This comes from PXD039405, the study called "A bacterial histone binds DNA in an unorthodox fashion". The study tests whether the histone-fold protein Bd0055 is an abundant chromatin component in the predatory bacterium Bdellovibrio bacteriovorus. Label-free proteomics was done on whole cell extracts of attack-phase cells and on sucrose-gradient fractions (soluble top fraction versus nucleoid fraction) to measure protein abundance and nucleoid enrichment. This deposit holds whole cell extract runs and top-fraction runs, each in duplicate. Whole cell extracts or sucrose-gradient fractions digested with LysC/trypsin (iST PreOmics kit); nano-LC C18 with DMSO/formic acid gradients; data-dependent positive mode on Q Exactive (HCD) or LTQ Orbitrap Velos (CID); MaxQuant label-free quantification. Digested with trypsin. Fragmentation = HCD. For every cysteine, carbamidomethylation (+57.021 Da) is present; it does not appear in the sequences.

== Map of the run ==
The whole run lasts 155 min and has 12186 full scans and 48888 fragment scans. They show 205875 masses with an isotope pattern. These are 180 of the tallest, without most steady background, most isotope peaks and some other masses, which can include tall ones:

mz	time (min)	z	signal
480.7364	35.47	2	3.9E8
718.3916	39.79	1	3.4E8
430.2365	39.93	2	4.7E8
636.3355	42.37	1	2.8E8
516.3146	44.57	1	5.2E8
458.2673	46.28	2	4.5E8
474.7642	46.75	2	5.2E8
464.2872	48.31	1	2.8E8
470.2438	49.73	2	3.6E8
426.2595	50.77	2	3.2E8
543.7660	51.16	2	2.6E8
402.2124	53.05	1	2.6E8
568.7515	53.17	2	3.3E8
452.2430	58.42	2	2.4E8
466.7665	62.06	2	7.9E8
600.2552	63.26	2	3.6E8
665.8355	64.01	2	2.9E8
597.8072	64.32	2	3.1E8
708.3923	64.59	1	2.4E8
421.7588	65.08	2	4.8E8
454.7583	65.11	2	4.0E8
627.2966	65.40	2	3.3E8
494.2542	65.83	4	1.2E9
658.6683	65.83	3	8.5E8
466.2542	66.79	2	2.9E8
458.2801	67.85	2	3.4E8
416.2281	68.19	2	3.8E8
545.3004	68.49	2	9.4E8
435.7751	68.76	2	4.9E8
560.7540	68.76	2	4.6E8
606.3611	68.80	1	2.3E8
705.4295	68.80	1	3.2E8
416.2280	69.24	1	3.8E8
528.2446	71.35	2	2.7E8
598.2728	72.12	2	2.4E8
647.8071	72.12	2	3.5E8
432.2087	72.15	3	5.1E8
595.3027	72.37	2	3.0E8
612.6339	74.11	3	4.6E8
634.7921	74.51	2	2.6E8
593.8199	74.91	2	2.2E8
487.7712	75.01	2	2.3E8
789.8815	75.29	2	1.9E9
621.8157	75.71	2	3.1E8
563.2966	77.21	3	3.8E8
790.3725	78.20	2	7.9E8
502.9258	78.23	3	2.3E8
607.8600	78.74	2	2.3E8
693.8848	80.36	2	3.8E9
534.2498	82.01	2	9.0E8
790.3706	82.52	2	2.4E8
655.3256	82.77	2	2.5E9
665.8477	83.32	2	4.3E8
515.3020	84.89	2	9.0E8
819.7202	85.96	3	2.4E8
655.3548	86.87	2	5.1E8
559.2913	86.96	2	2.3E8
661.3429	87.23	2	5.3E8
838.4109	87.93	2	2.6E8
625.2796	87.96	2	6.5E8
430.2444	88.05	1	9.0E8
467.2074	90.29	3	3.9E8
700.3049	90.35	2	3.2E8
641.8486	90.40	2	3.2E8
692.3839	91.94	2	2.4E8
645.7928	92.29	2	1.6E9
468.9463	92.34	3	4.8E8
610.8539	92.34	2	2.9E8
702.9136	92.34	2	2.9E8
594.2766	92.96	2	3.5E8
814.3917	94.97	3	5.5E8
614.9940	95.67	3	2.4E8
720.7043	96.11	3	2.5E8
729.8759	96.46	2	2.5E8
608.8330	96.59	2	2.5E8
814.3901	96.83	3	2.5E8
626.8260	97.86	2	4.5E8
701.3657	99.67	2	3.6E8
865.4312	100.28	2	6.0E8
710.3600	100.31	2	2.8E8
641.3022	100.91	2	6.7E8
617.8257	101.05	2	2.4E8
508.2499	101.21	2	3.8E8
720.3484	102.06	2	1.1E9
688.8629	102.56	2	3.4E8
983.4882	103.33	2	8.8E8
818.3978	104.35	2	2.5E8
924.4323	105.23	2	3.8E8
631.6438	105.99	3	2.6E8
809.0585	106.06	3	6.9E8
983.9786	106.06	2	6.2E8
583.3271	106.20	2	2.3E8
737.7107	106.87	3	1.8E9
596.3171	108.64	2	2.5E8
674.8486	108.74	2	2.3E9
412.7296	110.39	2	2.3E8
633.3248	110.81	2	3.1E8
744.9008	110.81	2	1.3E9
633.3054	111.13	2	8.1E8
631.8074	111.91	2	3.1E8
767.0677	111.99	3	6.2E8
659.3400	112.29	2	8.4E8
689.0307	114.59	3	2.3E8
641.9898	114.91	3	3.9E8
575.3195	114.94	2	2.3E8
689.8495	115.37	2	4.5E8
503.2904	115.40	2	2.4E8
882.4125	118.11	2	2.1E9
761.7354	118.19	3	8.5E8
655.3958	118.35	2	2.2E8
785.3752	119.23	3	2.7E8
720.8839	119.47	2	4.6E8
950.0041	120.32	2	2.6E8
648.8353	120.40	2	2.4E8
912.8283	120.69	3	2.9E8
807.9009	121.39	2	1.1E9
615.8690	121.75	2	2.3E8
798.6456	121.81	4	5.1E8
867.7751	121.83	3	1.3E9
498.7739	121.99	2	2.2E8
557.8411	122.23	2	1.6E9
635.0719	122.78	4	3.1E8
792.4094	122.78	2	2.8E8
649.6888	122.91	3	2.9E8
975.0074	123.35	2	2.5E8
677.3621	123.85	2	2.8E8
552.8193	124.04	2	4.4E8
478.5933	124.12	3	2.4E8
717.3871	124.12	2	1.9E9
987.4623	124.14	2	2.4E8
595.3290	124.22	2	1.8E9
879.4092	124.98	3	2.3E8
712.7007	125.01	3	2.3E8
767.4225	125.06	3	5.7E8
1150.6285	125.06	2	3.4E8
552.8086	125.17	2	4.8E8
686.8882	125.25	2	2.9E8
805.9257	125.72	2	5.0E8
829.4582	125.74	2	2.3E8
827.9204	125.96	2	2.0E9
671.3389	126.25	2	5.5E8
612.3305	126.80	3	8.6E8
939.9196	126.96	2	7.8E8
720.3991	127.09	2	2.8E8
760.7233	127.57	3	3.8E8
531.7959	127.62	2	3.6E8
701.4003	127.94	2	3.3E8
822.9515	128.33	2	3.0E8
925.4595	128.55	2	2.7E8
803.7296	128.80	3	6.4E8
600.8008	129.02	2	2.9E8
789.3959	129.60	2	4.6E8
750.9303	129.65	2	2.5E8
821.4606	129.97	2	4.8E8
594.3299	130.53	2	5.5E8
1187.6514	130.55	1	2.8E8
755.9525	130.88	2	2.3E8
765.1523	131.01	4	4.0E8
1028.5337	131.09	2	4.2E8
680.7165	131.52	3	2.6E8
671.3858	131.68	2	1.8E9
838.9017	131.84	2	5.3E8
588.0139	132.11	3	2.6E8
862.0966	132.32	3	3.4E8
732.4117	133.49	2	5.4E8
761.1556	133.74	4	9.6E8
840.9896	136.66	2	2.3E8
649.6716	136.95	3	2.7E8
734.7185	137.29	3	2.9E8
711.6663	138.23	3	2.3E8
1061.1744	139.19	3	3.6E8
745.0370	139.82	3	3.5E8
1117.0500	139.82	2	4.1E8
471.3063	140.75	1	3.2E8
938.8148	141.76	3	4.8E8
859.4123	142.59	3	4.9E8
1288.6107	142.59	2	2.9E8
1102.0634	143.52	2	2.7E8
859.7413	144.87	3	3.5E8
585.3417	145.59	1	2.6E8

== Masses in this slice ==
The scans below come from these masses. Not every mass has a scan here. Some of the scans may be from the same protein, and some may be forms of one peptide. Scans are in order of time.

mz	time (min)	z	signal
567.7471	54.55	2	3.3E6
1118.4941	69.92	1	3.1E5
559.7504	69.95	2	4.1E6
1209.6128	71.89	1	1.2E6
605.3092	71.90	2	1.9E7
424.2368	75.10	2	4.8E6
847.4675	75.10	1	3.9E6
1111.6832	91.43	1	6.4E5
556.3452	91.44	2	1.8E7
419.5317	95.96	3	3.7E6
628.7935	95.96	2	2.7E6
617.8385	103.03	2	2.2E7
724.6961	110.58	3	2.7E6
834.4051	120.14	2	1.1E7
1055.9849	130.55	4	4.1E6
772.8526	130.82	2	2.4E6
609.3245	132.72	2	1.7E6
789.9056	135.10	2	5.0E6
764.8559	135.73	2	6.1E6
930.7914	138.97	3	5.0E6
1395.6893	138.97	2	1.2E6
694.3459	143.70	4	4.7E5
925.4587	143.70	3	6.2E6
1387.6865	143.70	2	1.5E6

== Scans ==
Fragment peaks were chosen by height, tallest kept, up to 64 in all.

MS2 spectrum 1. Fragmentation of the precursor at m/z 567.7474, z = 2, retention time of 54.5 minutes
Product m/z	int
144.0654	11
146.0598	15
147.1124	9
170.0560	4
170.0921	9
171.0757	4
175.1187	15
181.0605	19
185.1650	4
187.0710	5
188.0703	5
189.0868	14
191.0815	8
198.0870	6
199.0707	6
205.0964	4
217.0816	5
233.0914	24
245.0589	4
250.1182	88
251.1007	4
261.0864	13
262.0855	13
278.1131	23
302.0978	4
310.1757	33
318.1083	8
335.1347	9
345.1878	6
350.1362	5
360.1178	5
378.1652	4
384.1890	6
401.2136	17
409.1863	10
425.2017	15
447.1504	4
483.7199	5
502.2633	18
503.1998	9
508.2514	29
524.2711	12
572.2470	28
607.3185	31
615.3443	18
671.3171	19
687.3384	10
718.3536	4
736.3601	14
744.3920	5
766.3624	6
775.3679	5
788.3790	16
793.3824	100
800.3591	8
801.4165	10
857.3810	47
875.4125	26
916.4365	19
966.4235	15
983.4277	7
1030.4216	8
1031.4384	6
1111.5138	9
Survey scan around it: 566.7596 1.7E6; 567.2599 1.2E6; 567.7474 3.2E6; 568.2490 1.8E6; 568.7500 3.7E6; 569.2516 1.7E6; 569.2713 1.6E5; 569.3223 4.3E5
Top hit: NYGEVYSM[+15.9949]R, probability 99%
Protein: PorV/PorQ family protein (Bd3145, Q6MIL0)
Assigned peaks: 175.1187 y1, 250.1182 a2, 261.0864 b2-NH3, 278.1131 b2, 318.1083 b3-NH3, 335.1347 b3, 345.1878 y3-CH4SO, 350.1362 int. YGE, 409.1863 y3, 447.1504 b4-NH3, 508.2514 y4-CH4SO, 572.2470 y4, 607.3185 y5-CH4SO, 671.3171 y5, 736.3601 y6-CH4SO, 793.3824 y7-CH4SO, 800.3591 y6, 857.3810 y7

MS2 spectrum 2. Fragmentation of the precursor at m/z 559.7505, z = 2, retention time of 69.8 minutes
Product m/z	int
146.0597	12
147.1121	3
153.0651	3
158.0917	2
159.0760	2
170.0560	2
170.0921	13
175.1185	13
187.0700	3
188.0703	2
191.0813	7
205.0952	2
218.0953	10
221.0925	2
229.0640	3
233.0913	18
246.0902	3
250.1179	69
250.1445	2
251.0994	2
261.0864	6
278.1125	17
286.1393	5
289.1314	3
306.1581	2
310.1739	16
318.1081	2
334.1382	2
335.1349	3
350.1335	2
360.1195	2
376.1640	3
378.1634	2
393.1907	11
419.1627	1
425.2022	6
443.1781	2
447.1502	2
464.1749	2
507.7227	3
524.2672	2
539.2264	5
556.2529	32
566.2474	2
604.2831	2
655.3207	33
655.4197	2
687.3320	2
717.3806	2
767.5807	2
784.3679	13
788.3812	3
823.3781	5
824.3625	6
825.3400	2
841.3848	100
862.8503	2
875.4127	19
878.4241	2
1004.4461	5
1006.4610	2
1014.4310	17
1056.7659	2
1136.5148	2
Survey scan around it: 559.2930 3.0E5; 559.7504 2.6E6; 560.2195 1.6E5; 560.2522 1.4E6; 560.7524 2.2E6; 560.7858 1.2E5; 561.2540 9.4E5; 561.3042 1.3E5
Relative to scan 1, the neutral mass is about 15.99 Da lighter. Recurring here: that scan's b2, b3 and y1. Shifted by that mass: that scan's y3 to 393.1907, y4 to 556.2529, y5 to 655.3207, y6 to 784.3679, y7 to 841.3848.
Top hit: NYGEVYSMR, probability 99%
Protein: PorV/PorQ family protein (Bd3145, Q6MIL0)
Assigned peaks: 158.0917 y1-NH3, 159.0760 int. GE-CO, 175.1185 y1, 187.0700 int. GE, 221.0925 int. YG, 233.0913 int. YS-H2O, 250.1179 a2, 251.0994 int. YS, 261.0864 b2-NH3, 278.1125 b2, 286.1393 int. GEV, 289.1314 y2-NH3, 306.1581 y2, 318.1081 b3-NH3, 335.1349 b3, 350.1335 int. YGE, 376.1640 y3-NH3, 393.1907 y3, 447.1502 b4-NH3, 464.1749 b4, 539.2264 y4-NH3, 556.2529 y4, 655.3207 y5, 784.3679 y6, 823.3781 y7-H2O, 824.3625 y7-NH3, 841.3848 y7, 1004.4461 y8

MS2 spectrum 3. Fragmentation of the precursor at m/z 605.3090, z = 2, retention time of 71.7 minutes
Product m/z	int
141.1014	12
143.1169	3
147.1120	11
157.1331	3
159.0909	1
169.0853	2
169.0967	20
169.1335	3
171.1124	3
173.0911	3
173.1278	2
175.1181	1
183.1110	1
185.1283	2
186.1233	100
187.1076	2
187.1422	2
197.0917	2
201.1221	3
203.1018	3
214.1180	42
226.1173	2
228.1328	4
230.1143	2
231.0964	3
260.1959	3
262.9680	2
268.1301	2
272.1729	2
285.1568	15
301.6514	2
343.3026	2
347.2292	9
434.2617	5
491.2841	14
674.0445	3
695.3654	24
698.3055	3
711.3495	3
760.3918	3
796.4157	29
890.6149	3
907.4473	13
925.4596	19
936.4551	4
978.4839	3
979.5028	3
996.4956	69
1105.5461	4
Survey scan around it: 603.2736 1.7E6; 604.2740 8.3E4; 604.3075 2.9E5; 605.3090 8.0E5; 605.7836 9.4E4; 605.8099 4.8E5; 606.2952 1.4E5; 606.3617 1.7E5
Top hit: NVAETGFGSSLK, probability 99%
Protein: PorV/PorQ family protein (Bd3145, Q6MIL0)
Assigned peaks: 143.1169 int. VA-CO, 147.1120 y1, 171.1124 int. VA, 173.1278 int. SL-CO, 183.1110 int. SL-H2O, 186.1233 a2, 197.0917 b2-NH3, 201.1221 int. SL, 203.1018 int. ET-CO, 214.1180 b2, 231.0964 int. ET, 260.1959 y2, 268.1301 b3-NH3, 285.1568 b3, 347.2292 y3, 434.2617 y4, 491.2841 y5, 695.3654 y7, 796.4157 y8, 907.4473 y9-H2O, 925.4596 y9, 978.4839 y10-H2O, 996.4956 y10

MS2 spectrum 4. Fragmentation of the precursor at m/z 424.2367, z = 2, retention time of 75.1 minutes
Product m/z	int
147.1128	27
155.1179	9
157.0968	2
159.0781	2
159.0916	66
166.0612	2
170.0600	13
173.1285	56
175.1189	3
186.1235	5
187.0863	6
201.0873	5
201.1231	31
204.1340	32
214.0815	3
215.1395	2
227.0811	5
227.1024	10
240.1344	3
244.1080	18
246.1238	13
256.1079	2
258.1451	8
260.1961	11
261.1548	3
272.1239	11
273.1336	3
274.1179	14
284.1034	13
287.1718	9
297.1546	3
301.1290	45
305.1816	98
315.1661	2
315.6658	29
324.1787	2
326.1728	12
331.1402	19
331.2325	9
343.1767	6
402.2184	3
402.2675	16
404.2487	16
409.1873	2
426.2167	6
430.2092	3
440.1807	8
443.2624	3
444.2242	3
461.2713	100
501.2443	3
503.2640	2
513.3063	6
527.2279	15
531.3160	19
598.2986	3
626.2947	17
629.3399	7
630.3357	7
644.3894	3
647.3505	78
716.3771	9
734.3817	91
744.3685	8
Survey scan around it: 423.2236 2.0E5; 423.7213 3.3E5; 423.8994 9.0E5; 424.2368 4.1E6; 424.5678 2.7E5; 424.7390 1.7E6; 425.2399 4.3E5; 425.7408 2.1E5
Top hit: LSWGVTGK, probability 99%
Protein: PorV/PorQ family protein (Bd3145, Q6MIL0)
Assigned peaks: 147.1128 y1, 157.0968 int. GV, 159.0781 int. TG, 159.0916 immonium W, 173.1285 a2, 186.1235 y2-H2O, 201.1231 b2, 204.1340 y2, 240.1344 int. GVT-H2O, 244.1080 int. WG, 246.1238 int. SW-CO, 256.1079 int. SW-H2O, 258.1451 int. GVT, 274.1179 int. SW, 287.1718 y3-H2O, 305.1816 y3, 315.1661 int. GVTG, 315.6658 y6-NH3^2+, 324.1787 y6^2+, 331.1402 int. SWG, 343.1767 int. WGV, 404.2487 y4, 426.2167 b4-H2O, 430.2092 int. SWGV, 443.2624 y5-H2O, 444.2242 b4, 461.2713 y5, 629.3399 y6-H2O, 647.3505 y6, 716.3771 y7-H2O, 734.3817 y7

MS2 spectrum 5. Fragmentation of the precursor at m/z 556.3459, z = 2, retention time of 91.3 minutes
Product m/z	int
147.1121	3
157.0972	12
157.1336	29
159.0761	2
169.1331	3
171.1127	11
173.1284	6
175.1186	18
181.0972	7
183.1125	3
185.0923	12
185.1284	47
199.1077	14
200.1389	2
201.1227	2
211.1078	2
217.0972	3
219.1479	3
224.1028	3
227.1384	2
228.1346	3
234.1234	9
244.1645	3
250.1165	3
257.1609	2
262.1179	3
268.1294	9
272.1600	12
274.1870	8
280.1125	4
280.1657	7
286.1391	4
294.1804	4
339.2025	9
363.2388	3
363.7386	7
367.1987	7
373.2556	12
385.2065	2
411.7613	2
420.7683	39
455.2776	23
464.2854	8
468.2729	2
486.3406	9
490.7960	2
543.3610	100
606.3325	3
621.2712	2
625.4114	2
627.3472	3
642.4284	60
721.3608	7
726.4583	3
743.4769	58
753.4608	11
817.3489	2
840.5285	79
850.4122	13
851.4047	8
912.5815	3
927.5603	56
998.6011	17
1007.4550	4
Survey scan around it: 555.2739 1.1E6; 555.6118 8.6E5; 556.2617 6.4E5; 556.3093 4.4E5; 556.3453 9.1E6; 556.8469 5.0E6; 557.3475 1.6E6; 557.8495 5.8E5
Top hit: LASPTVGLVVR, probability 99%
Protein: PorV/PorQ family protein (Bd3145, Q6MIL0)
Assigned peaks: 157.0972 int. VG, 157.1336 a2, 159.0761 int. AS, 171.1127 int. GL, 173.1284 int. TV-CO, 175.1186 y1, 181.0972 int. PT-H2O, 183.1125 int. TV-H2O, 185.0923 int. SP, 185.1284 b2, 199.1077 int. PT, 201.1227 int. TV, 244.1645 a3, 257.1609 y2-NH3, 268.1294 int. SPT-H2O, 272.1600 b3, 274.1870 y2, 286.1391 int. SPT, 363.2388 y7-H2O^2+, 373.2556 y3, 385.2065 int. SPTV, 411.7613 y8-H2O^2+, 420.7683 y8^2+, 455.2776 y9-H2O^2+, 464.2854 y9^2+, 486.3406 y4, 490.7960 y10-H2O^2+, 543.3610 y5, 642.4284 y6, 743.4769 y7, 840.5285 y8, 927.5603 y9, 998.6011 y10

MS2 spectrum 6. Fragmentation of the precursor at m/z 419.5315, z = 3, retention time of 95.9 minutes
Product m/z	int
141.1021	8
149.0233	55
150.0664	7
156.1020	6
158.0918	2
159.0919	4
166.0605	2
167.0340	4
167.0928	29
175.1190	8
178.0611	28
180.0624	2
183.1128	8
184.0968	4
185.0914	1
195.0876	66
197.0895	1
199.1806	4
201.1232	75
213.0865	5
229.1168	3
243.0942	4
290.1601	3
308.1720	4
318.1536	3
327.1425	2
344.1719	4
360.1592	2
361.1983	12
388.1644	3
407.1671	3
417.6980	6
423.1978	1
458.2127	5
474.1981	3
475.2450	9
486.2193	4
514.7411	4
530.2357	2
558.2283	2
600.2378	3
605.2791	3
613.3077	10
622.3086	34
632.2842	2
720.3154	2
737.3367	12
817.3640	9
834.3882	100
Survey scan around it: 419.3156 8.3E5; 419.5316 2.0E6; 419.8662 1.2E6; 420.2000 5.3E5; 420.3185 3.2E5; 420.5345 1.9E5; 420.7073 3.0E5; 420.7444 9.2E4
Top hit: DLGHPDFNWR, probability 99%
Protein: PorV/PorQ family protein (Bd3145, Q6MIL0)
Assigned peaks: 158.0918 y1-NH3, 159.0919 immonium W, 167.0928 int. GH-CO, 175.1190 y1, 185.0914 int. PD-CO, 195.0876 int. GH, 201.1232 a2, 213.0865 int. PD, 229.1168 b2, 308.1720 int. LGH, 344.1719 y2-NH3, 361.1983 y2, 407.1671 int. GHPD, 417.6980 y6^2+, 423.1978 b4, 458.2127 y3-NH3, 474.1981 int. PDFN, 475.2450 y3, 514.7411 y8^2+, 605.2791 y4-NH3, 622.3086 y4, 720.3154 y5-NH3, 737.3367 y5, 817.3640 y6-NH3, 834.3882 y6

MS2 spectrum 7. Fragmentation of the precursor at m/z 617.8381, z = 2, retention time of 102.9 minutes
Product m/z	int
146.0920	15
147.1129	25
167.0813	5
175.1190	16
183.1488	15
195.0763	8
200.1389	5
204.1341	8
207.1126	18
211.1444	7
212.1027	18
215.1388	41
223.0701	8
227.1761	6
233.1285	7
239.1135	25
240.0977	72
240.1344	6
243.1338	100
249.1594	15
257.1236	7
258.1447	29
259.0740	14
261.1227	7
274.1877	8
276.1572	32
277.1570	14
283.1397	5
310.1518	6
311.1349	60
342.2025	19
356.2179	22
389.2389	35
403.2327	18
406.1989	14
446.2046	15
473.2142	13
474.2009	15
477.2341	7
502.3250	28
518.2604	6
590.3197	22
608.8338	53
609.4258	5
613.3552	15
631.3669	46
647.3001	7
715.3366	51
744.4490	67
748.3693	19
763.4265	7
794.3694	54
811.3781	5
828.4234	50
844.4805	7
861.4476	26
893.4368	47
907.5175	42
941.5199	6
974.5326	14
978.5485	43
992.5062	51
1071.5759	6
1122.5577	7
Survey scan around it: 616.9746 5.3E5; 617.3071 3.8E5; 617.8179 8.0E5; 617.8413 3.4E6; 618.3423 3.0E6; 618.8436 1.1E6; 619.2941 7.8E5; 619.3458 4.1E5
Top hit: QQAYLELIEK, probability 99%
Protein: PorV/PorQ family protein (Bd3145, Q6MIL0)
Assigned peaks: 147.1129 y1, 227.1761 int. LI, 239.1135 b2-H2O, 240.0977 b2-NH3, 249.1594 int. YL-CO, 257.1236 b2, 258.1447 y2-H2O, 276.1572 y2, 277.1570 int. YL, 310.1518 b3-H2O, 311.1349 b3-NH3, 356.2179 int. LEL, 389.2389 y3, 406.1989 int. YLE, 473.2142 b4-H2O, 474.2009 b4-NH3, 477.2341 int. AYLE, 502.3250 y4, 608.8338 p-H2O^2+, 613.3552 y5-H2O, 631.3669 y5, 715.3366 b6-H2O, 744.4490 y6, 828.4234 b7-H2O, 907.5175 y7, 941.5199 b8-H2O, 978.5485 y8
Probably co-isolated: IEVVFEDEVR, charge 2, m/z 617.82; its peaks: 175.1190 y1, 243.1338 b2, 274.1877 y2, 342.2025 b3, 403.2327 y3, 518.2604 y4, 647.3001 y5, 794.3694 y6, 893.4368 y7, 992.5062 y8

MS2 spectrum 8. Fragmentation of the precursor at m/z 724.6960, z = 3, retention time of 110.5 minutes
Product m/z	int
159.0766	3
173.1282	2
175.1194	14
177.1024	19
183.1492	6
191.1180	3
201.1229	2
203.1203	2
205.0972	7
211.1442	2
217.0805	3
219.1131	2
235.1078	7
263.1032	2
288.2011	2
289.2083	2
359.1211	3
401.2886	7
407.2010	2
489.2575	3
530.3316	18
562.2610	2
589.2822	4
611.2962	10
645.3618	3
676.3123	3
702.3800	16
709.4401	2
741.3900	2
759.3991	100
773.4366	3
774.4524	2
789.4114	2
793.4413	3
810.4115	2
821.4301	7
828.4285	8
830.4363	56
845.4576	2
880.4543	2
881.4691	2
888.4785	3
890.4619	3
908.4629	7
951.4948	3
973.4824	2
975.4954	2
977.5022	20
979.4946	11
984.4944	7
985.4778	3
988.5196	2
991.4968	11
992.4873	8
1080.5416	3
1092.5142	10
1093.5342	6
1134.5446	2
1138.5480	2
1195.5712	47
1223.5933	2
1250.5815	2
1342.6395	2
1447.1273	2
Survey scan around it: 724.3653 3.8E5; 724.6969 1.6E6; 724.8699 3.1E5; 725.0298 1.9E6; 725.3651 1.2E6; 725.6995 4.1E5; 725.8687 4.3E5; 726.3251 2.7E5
Top hit: GFYSRPISATDFAGGDEIIR, probability 99%
Protein: PorV/PorQ family protein (Bd3145, Q6MIL0)
Assigned peaks: 159.0766 int. SA, 173.1282 int. IS-CO, 175.1194 y1, 177.1024 a2, 183.1492 int. PI-CO, 191.1180 int. FA-CO, 201.1229 int. IS, 205.0972 b2, 211.1442 int. PI, 217.0805 int. TD, 219.1131 int. FA, 235.1078 int. DF-CO, 263.1032 int. DF, 288.2011 y2, 359.1211 int. GGDE, 401.2886 y3, 407.2010 y8-NH3^2+, 489.2575 y9^2+, 530.3316 y4, 589.2822 b11-H2O^2+, 611.2962 b5, 645.3618 y5, 702.3800 y6, 741.3900 y7-H2O, 759.3991 y7, 821.4301 b7, 830.4363 y8, 890.4619 b8-H2O, 908.4629 b8, 975.4954 y18-H2O^2+, 977.5022 y9, 979.4946 b9, 984.4944 y18^2+, 1080.5416 b10, 1092.5142 y10, 1195.5712 b11, 1342.6395 b12

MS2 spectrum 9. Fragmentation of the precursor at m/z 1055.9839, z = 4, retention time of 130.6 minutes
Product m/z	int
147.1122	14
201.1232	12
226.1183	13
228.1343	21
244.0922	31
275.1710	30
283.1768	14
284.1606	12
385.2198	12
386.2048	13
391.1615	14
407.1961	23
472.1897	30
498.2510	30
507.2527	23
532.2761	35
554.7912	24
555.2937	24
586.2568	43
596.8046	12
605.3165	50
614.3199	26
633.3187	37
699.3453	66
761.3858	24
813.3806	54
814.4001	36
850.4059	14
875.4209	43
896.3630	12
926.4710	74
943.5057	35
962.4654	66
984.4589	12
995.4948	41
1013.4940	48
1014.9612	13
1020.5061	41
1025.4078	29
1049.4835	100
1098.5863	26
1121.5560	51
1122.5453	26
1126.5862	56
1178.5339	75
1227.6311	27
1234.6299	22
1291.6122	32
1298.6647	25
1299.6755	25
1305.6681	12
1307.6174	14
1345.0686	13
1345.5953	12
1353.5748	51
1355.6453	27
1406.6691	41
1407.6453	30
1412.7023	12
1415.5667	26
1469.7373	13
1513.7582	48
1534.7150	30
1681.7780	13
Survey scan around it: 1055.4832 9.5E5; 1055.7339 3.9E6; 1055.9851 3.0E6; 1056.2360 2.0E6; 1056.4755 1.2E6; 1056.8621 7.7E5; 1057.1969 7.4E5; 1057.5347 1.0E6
Top hit: REDGQINLSLTAGGTPGAMDFYNEFQDIESSNQTEQQK at M+2, probability 75%; or REDGQINLSLTAGGTPGAMDFYN[+0.9840]EFQDIESSNQTEQQK at M+1, probability 20%
Either deamidation, or the instrument picked a heavier isotope.
Protein: PorV/PorQ family protein (Bd3145, Q6MIL0)
Assigned peaks, assuming the first: 147.1122 y1, 201.1232 int. LS, 226.1183 int. PGA, 228.1343 int. IN, 244.0922 int. NE, 275.1710 y2, 385.2198 y3-H2O, 386.2048 y3-NH3, 391.1615 int. NEF, 407.1961 b7^2+, 498.2510 b9-H2O^2+, 507.2527 b9^2+, 532.2761 y4, 554.7912 b10-H2O^2+, 555.2937 b10-H2O^2+ isotope, 586.2568 b5, 605.3165 b11-H2O^2+, 614.3199 b11^2+, 633.3187 y5, 699.3453 b6, 761.3858 y6, 813.3806 b7, 875.4209 y7, 926.4710 b8, 962.4654 y8, 984.4589 b20-NH3^2+, 995.4948 b9-H2O, 1013.4940 b9, 1049.4835 y9, 1098.5863 a10, 1126.5862 b10, 1178.5339 y10, 1227.6311 b11, 1291.6122 y11, 1298.6647 b12, 1299.6755 b12 isotope, 1345.0686 y23-NH3^2+, 1353.5748 y23^2+, 1412.7023 b14, 1513.7582 b15, 1534.7150 y13, 1681.7780 y14

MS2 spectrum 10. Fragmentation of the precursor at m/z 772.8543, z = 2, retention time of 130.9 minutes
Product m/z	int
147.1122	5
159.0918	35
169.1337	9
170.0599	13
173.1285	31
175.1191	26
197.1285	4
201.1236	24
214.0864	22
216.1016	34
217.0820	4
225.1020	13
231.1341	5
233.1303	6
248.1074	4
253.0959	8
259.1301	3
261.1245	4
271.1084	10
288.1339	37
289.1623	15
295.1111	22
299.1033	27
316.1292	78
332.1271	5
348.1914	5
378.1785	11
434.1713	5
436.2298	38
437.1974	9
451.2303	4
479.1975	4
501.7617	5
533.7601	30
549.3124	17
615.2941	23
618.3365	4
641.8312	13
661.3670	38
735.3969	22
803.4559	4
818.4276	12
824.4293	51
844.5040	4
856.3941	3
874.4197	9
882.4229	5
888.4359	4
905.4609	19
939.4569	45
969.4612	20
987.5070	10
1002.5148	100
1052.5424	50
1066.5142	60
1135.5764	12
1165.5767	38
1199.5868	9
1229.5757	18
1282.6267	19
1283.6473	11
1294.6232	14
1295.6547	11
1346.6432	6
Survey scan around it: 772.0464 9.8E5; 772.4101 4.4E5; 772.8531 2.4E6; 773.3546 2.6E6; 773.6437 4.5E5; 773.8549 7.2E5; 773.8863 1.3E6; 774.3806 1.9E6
Top hit: WEYPSM[+15.9949]WIFGGR, probability 99%
Protein: PorV/PorQ family protein (Bd3145, Q6MIL0)
Assigned peaks: 159.0918 immonium W, 175.1191 y1, 288.1339 a2, 289.1623 y3, 316.1292 b2, 332.1271 int. PSM[+15.9949], 436.2298 y4, 479.1975 b3, 501.7617 y9-CH4SO^2+, 533.7601 y9^2+, 549.3124 y5, 615.2941 y10^2+, 735.3969 y6, 818.4276 y7-CH4SO, 882.4229 y7, 905.4609 y8-CH4SO, 969.4612 y8, 1002.5148 y9-CH4SO, 1066.5142 y9, 1165.5767 y10-CH4SO, 1229.5757 y10, 1294.6232 y11-CH4SO

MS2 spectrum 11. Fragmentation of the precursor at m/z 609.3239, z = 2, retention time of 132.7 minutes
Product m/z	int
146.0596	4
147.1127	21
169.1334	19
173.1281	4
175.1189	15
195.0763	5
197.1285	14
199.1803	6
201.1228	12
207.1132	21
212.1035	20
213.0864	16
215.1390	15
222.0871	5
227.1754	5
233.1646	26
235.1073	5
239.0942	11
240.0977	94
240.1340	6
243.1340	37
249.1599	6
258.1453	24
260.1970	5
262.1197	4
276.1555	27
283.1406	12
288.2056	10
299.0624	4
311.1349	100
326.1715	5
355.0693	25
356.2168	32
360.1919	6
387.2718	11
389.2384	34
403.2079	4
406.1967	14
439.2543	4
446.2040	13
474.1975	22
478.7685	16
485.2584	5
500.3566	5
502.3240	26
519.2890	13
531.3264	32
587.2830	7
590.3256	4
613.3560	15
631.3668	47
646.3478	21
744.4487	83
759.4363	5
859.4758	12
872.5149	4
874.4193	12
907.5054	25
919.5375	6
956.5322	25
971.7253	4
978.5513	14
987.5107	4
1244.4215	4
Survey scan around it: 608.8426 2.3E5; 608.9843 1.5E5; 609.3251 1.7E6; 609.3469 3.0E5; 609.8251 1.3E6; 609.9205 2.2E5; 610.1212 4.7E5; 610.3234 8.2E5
Against scan 7, the neutral mass is about 17.03 Da lighter. Shared peaks include that scan's y1, y2, y3, y4, y5, y6, y7 and y8. Shifted by that mass: that scan's b2 to 240.0977.
Top hit: [-17.0265]-QQAYLELIEK, probability 99%
Protein: PorV/PorQ family protein (Bd3145, Q6MIL0)
Assigned peaks: 147.1127 y1, 199.1803 int. LI-CO, 207.1132 int. AY-CO, 212.1035 a2, 215.1390 int. LE-CO, 222.0871 b2-H2O, 227.1754 int. LI, 235.1073 int. AY, 240.0977 b2, 243.1340 int. LE, 258.1453 y2-H2O, 276.1555 y2, 283.1406 a3, 311.1349 b3, 356.2168 int. LEL, 389.2384 y3, 406.1967 int. YLE, 446.2040 a4, 474.1975 b4, 485.2584 int. ELIE, 502.3240 y4, 587.2830 b5, 613.3560 y5-H2O, 631.3668 y5, 744.4487 y6, 907.5054 y7, 978.5513 y8

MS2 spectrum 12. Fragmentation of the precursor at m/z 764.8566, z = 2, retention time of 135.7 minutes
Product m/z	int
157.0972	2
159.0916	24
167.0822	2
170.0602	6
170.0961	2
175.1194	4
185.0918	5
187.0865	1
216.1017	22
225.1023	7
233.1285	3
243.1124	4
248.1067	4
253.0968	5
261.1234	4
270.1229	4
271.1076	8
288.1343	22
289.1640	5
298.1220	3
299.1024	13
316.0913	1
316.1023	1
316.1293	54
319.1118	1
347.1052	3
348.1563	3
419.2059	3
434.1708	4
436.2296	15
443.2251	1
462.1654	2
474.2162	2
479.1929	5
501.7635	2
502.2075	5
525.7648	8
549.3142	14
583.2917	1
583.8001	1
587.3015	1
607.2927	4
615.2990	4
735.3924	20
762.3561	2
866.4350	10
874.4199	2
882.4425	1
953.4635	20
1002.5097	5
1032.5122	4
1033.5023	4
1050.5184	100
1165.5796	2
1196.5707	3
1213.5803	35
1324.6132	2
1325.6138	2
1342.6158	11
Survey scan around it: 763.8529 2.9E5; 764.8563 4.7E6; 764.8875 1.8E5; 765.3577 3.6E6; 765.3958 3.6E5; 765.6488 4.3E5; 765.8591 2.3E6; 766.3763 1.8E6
Compared with scan 10, this peptide measures about 16.00 Da lighter. Shared peaks include that scan's b2, b3, y1, y3, y4, y5 and y6. Shifted by that mass, divided by the ion's charge: scan 10's y7 to 866.4350, y8 to 953.4635, y9 to 1050.5184, y9^2+ to 525.7648, y10 to 1213.5803.
Top hit: WEYPSMWIFGGR, probability 99%
Protein: PorV/PorQ family protein (Bd3145, Q6MIL0)
Assigned peaks: 157.0972 int. PS-CO, 159.0916 immonium W, 167.0822 int. PS-H2O, 175.1194 y1, 185.0918 int. PS, 233.1285 int. YP-CO, 261.1234 int. YP, 288.1343 a2, 289.1640 y3, 298.1220 b2-H2O, 316.1293 b2, 348.1563 int. YPS, 419.2059 y4-NH3, 436.2296 y4, 479.1929 b3, 525.7648 y9^2+, 549.3142 y5, 607.2927 y10^2+, 615.2990 int. PSMWI, 735.3924 y6, 866.4350 y7, 953.4635 y8, 1032.5122 y9-H2O, 1050.5184 y9, 1213.5803 y10, 1324.6132 y11-H2O, 1325.6138 y11-H2O isotope, 1342.6158 y11

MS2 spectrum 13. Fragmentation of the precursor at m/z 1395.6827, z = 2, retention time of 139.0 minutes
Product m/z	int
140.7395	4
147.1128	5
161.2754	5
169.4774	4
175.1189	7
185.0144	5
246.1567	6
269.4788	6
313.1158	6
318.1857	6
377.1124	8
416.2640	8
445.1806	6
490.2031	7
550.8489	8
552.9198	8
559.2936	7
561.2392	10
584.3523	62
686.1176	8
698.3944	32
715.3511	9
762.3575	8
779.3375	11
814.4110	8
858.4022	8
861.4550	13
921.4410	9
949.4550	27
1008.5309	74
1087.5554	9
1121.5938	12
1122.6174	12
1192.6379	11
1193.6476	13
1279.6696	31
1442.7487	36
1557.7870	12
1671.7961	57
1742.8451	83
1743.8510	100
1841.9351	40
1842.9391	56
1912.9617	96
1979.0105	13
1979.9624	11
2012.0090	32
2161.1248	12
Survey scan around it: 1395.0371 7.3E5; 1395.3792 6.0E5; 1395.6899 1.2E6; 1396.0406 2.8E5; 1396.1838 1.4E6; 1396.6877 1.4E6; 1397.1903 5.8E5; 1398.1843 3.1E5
Top hit: ALGM[+15.9949]GDAFVAVANDYSAIFYNPAGLAR, probability 99%
Protein: PorV/PorQ family protein (Bd3145, Q6MIL0)
Assigned peaks: 175.1189 y1, 246.1567 y2, 377.1124 int. GM[+15.9949]GD, 416.2640 y4, 561.2392 b6, 584.3523 y6, 698.3944 y7, 779.3375 b8, 814.4110 b9-CH4SO, 861.4550 y8, 949.4550 b10, 1008.5309 y9, 1121.5938 y10, 1192.6379 y11, 1193.6476 y11 isotope, 1279.6696 y12, 1442.7487 y13, 1557.7870 y14, 1671.7961 y15, 1742.8451 y16, 1743.8510 y16 isotope, 1841.9351 y17, 1842.9391 y17 isotope, 1912.9617 y18, 2012.0090 y19

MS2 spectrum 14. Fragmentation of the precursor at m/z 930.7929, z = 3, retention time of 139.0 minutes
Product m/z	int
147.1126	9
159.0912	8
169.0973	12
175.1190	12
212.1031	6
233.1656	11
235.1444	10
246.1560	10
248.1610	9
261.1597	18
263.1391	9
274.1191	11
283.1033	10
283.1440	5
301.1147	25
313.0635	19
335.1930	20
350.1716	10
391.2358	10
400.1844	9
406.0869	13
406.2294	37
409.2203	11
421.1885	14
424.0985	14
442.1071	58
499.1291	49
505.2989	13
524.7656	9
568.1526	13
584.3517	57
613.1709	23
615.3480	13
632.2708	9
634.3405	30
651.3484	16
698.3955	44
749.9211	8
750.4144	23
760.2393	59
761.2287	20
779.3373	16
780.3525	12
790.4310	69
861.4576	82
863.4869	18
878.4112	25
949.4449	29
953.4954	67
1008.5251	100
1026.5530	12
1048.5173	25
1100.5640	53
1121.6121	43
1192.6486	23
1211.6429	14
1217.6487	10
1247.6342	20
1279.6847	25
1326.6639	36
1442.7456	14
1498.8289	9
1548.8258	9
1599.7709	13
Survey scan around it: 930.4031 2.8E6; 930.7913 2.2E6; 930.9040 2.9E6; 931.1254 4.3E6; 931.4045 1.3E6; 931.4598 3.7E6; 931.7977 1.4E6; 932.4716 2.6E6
Same neutral mass as scan 13, in a different charge state and at about the same time. Recurring here: scan 13's y6, y7, y8, y9, y10, y11, y12 and y13.
Top hit: ALGM[+15.9949]GDAFVAVANDYSAIFYNPAGLAR, probability 99%
Protein: PorV/PorQ family protein (Bd3145, Q6MIL0)
Assigned peaks: 175.1190 y1, 246.1560 y2, 301.1147 int. AND, 400.1844 int. VAND, 584.3517 y6, 632.2708 b7, 698.3955 y7, 779.3373 b8, 861.4576 y8, 878.4112 b9, 949.4449 b10, 1008.5251 y9, 1048.5173 b11, 1121.6121 y10, 1192.6486 y11, 1279.6847 y12, 1442.7456 y13

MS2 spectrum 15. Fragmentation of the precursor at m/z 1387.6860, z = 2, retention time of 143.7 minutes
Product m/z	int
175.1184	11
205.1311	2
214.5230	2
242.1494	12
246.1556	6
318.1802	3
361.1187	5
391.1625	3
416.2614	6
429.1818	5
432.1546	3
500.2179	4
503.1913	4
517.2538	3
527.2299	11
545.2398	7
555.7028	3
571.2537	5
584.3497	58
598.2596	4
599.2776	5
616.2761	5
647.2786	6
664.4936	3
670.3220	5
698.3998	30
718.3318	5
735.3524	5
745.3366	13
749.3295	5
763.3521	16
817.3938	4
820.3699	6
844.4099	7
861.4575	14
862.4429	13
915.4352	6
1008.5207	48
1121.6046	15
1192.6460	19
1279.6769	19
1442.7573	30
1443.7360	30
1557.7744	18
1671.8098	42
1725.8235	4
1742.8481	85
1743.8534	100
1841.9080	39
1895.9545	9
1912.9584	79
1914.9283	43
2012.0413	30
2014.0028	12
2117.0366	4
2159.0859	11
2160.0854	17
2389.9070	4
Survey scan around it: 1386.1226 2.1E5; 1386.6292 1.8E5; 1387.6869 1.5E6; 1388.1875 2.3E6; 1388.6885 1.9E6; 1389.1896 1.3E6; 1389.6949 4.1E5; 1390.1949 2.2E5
Against scan 13, this peptide measures about 15.99 Da lighter. The peaks in common include that scan's y12, y13, y14, y15, y16, y17, y18 and y19. Shifted by that mass: scan 13's b6 to 545.2398, b8 to 763.3521.
Top hit: ALGMGDAFVAVANDYSAIFYNPAGLAR, probability 99%
Protein: PorV/PorQ family protein (Bd3145, Q6MIL0)
Assigned peaks: 175.1184 y1, 242.1494 b3, 246.1556 y2, 318.1802 int. AFV, 361.1187 int. GMGD, 391.1625 int. GDAF, 416.2614 y4, 527.2299 b6-H2O, 545.2398 b6, 584.3497 y6, 598.2596 b7-H2O, 616.2761 b7, 698.3998 y7, 735.3524 a8, 745.3366 b8-H2O, 763.3521 b8, 844.4099 b9-H2O, 861.4575 y8, 915.4352 b10-H2O, 1008.5207 y9, 1121.6046 y10, 1192.6460 y11, 1279.6769 y12, 1442.7573 y13, 1557.7744 y14, 1671.8098 y15, 1725.8235 y16-NH3, 1742.8481 y16, 1743.8534 y16 isotope, 1841.9080 y17, 1912.9584 y18, 2012.0413 y19, 2159.0859 y20, 2160.0854 y20 isotope

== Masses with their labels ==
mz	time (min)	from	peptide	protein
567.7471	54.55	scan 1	NYGEVYSM[+15.9949]R	PorV/PorQ family protein (Q6MIL0)
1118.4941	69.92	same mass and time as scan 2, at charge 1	NYGEVYSMR	PorV/PorQ family protein (Q6MIL0)
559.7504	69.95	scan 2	NYGEVYSMR	PorV/PorQ family protein (Q6MIL0)
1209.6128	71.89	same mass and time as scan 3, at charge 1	NVAETGFGSSLK	PorV/PorQ family protein (Q6MIL0)
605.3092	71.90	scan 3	NVAETGFGSSLK	PorV/PorQ family protein (Q6MIL0)
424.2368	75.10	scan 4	LSWGVTGK	PorV/PorQ family protein (Q6MIL0)
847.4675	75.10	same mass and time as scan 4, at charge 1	LSWGVTGK	PorV/PorQ family protein (Q6MIL0)
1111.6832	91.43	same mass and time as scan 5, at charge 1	LASPTVGLVVR	PorV/PorQ family protein (Q6MIL0)
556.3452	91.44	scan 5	LASPTVGLVVR	PorV/PorQ family protein (Q6MIL0)
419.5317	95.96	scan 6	DLGHPDFNWR	PorV/PorQ family protein (Q6MIL0)
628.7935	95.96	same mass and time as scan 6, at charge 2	DLGHPDFNWR	PorV/PorQ family protein (Q6MIL0)
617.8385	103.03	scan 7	QQAYLELIEK	PorV/PorQ family protein (Q6MIL0)
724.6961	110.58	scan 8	GFYSRPISATDFAGGDEIIR	PorV/PorQ family protein (Q6MIL0)
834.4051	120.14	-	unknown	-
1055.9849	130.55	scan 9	REDGQINLSLTAGGTPGAMDFYNEFQDIESSNQTEQQK at M+2 (uncertain)	PorV/PorQ family protein (Q6MIL0)
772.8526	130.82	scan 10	WEYPSM[+15.9949]WIFGGR	PorV/PorQ family protein (Q6MIL0)
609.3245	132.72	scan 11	[-17.0265]-QQAYLELIEK	PorV/PorQ family protein (Q6MIL0)
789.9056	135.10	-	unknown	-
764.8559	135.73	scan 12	WEYPSMWIFGGR	PorV/PorQ family protein (Q6MIL0)
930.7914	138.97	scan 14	ALGM[+15.9949]GDAFVAVANDYSAIFYNPAGLAR	PorV/PorQ family protein (Q6MIL0)
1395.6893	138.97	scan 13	ALGM[+15.9949]GDAFVAVANDYSAIFYNPAGLAR	PorV/PorQ family protein (Q6MIL0)
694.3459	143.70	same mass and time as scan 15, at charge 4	ALGMGDAFVAVANDYSAIFYNPAGLAR	PorV/PorQ family protein (Q6MIL0)
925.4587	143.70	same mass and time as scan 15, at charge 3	ALGMGDAFVAVANDYSAIFYNPAGLAR	PorV/PorQ family protein (Q6MIL0)
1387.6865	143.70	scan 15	ALGMGDAFVAVANDYSAIFYNPAGLAR	PorV/PorQ family protein (Q6MIL0)

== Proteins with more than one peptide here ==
- Scans 1, 2, 3, 4, 5, 6, 7, 8, 9, 10, 11, 12, 13, 14 and 15: 10 peptides of PorV/PorQ family protein (Bd3145, Q6MIL0). These scans cover residues 39-122, 184-191, 196-215, 248-270, 294-305 and 312-321 of its 393 residues.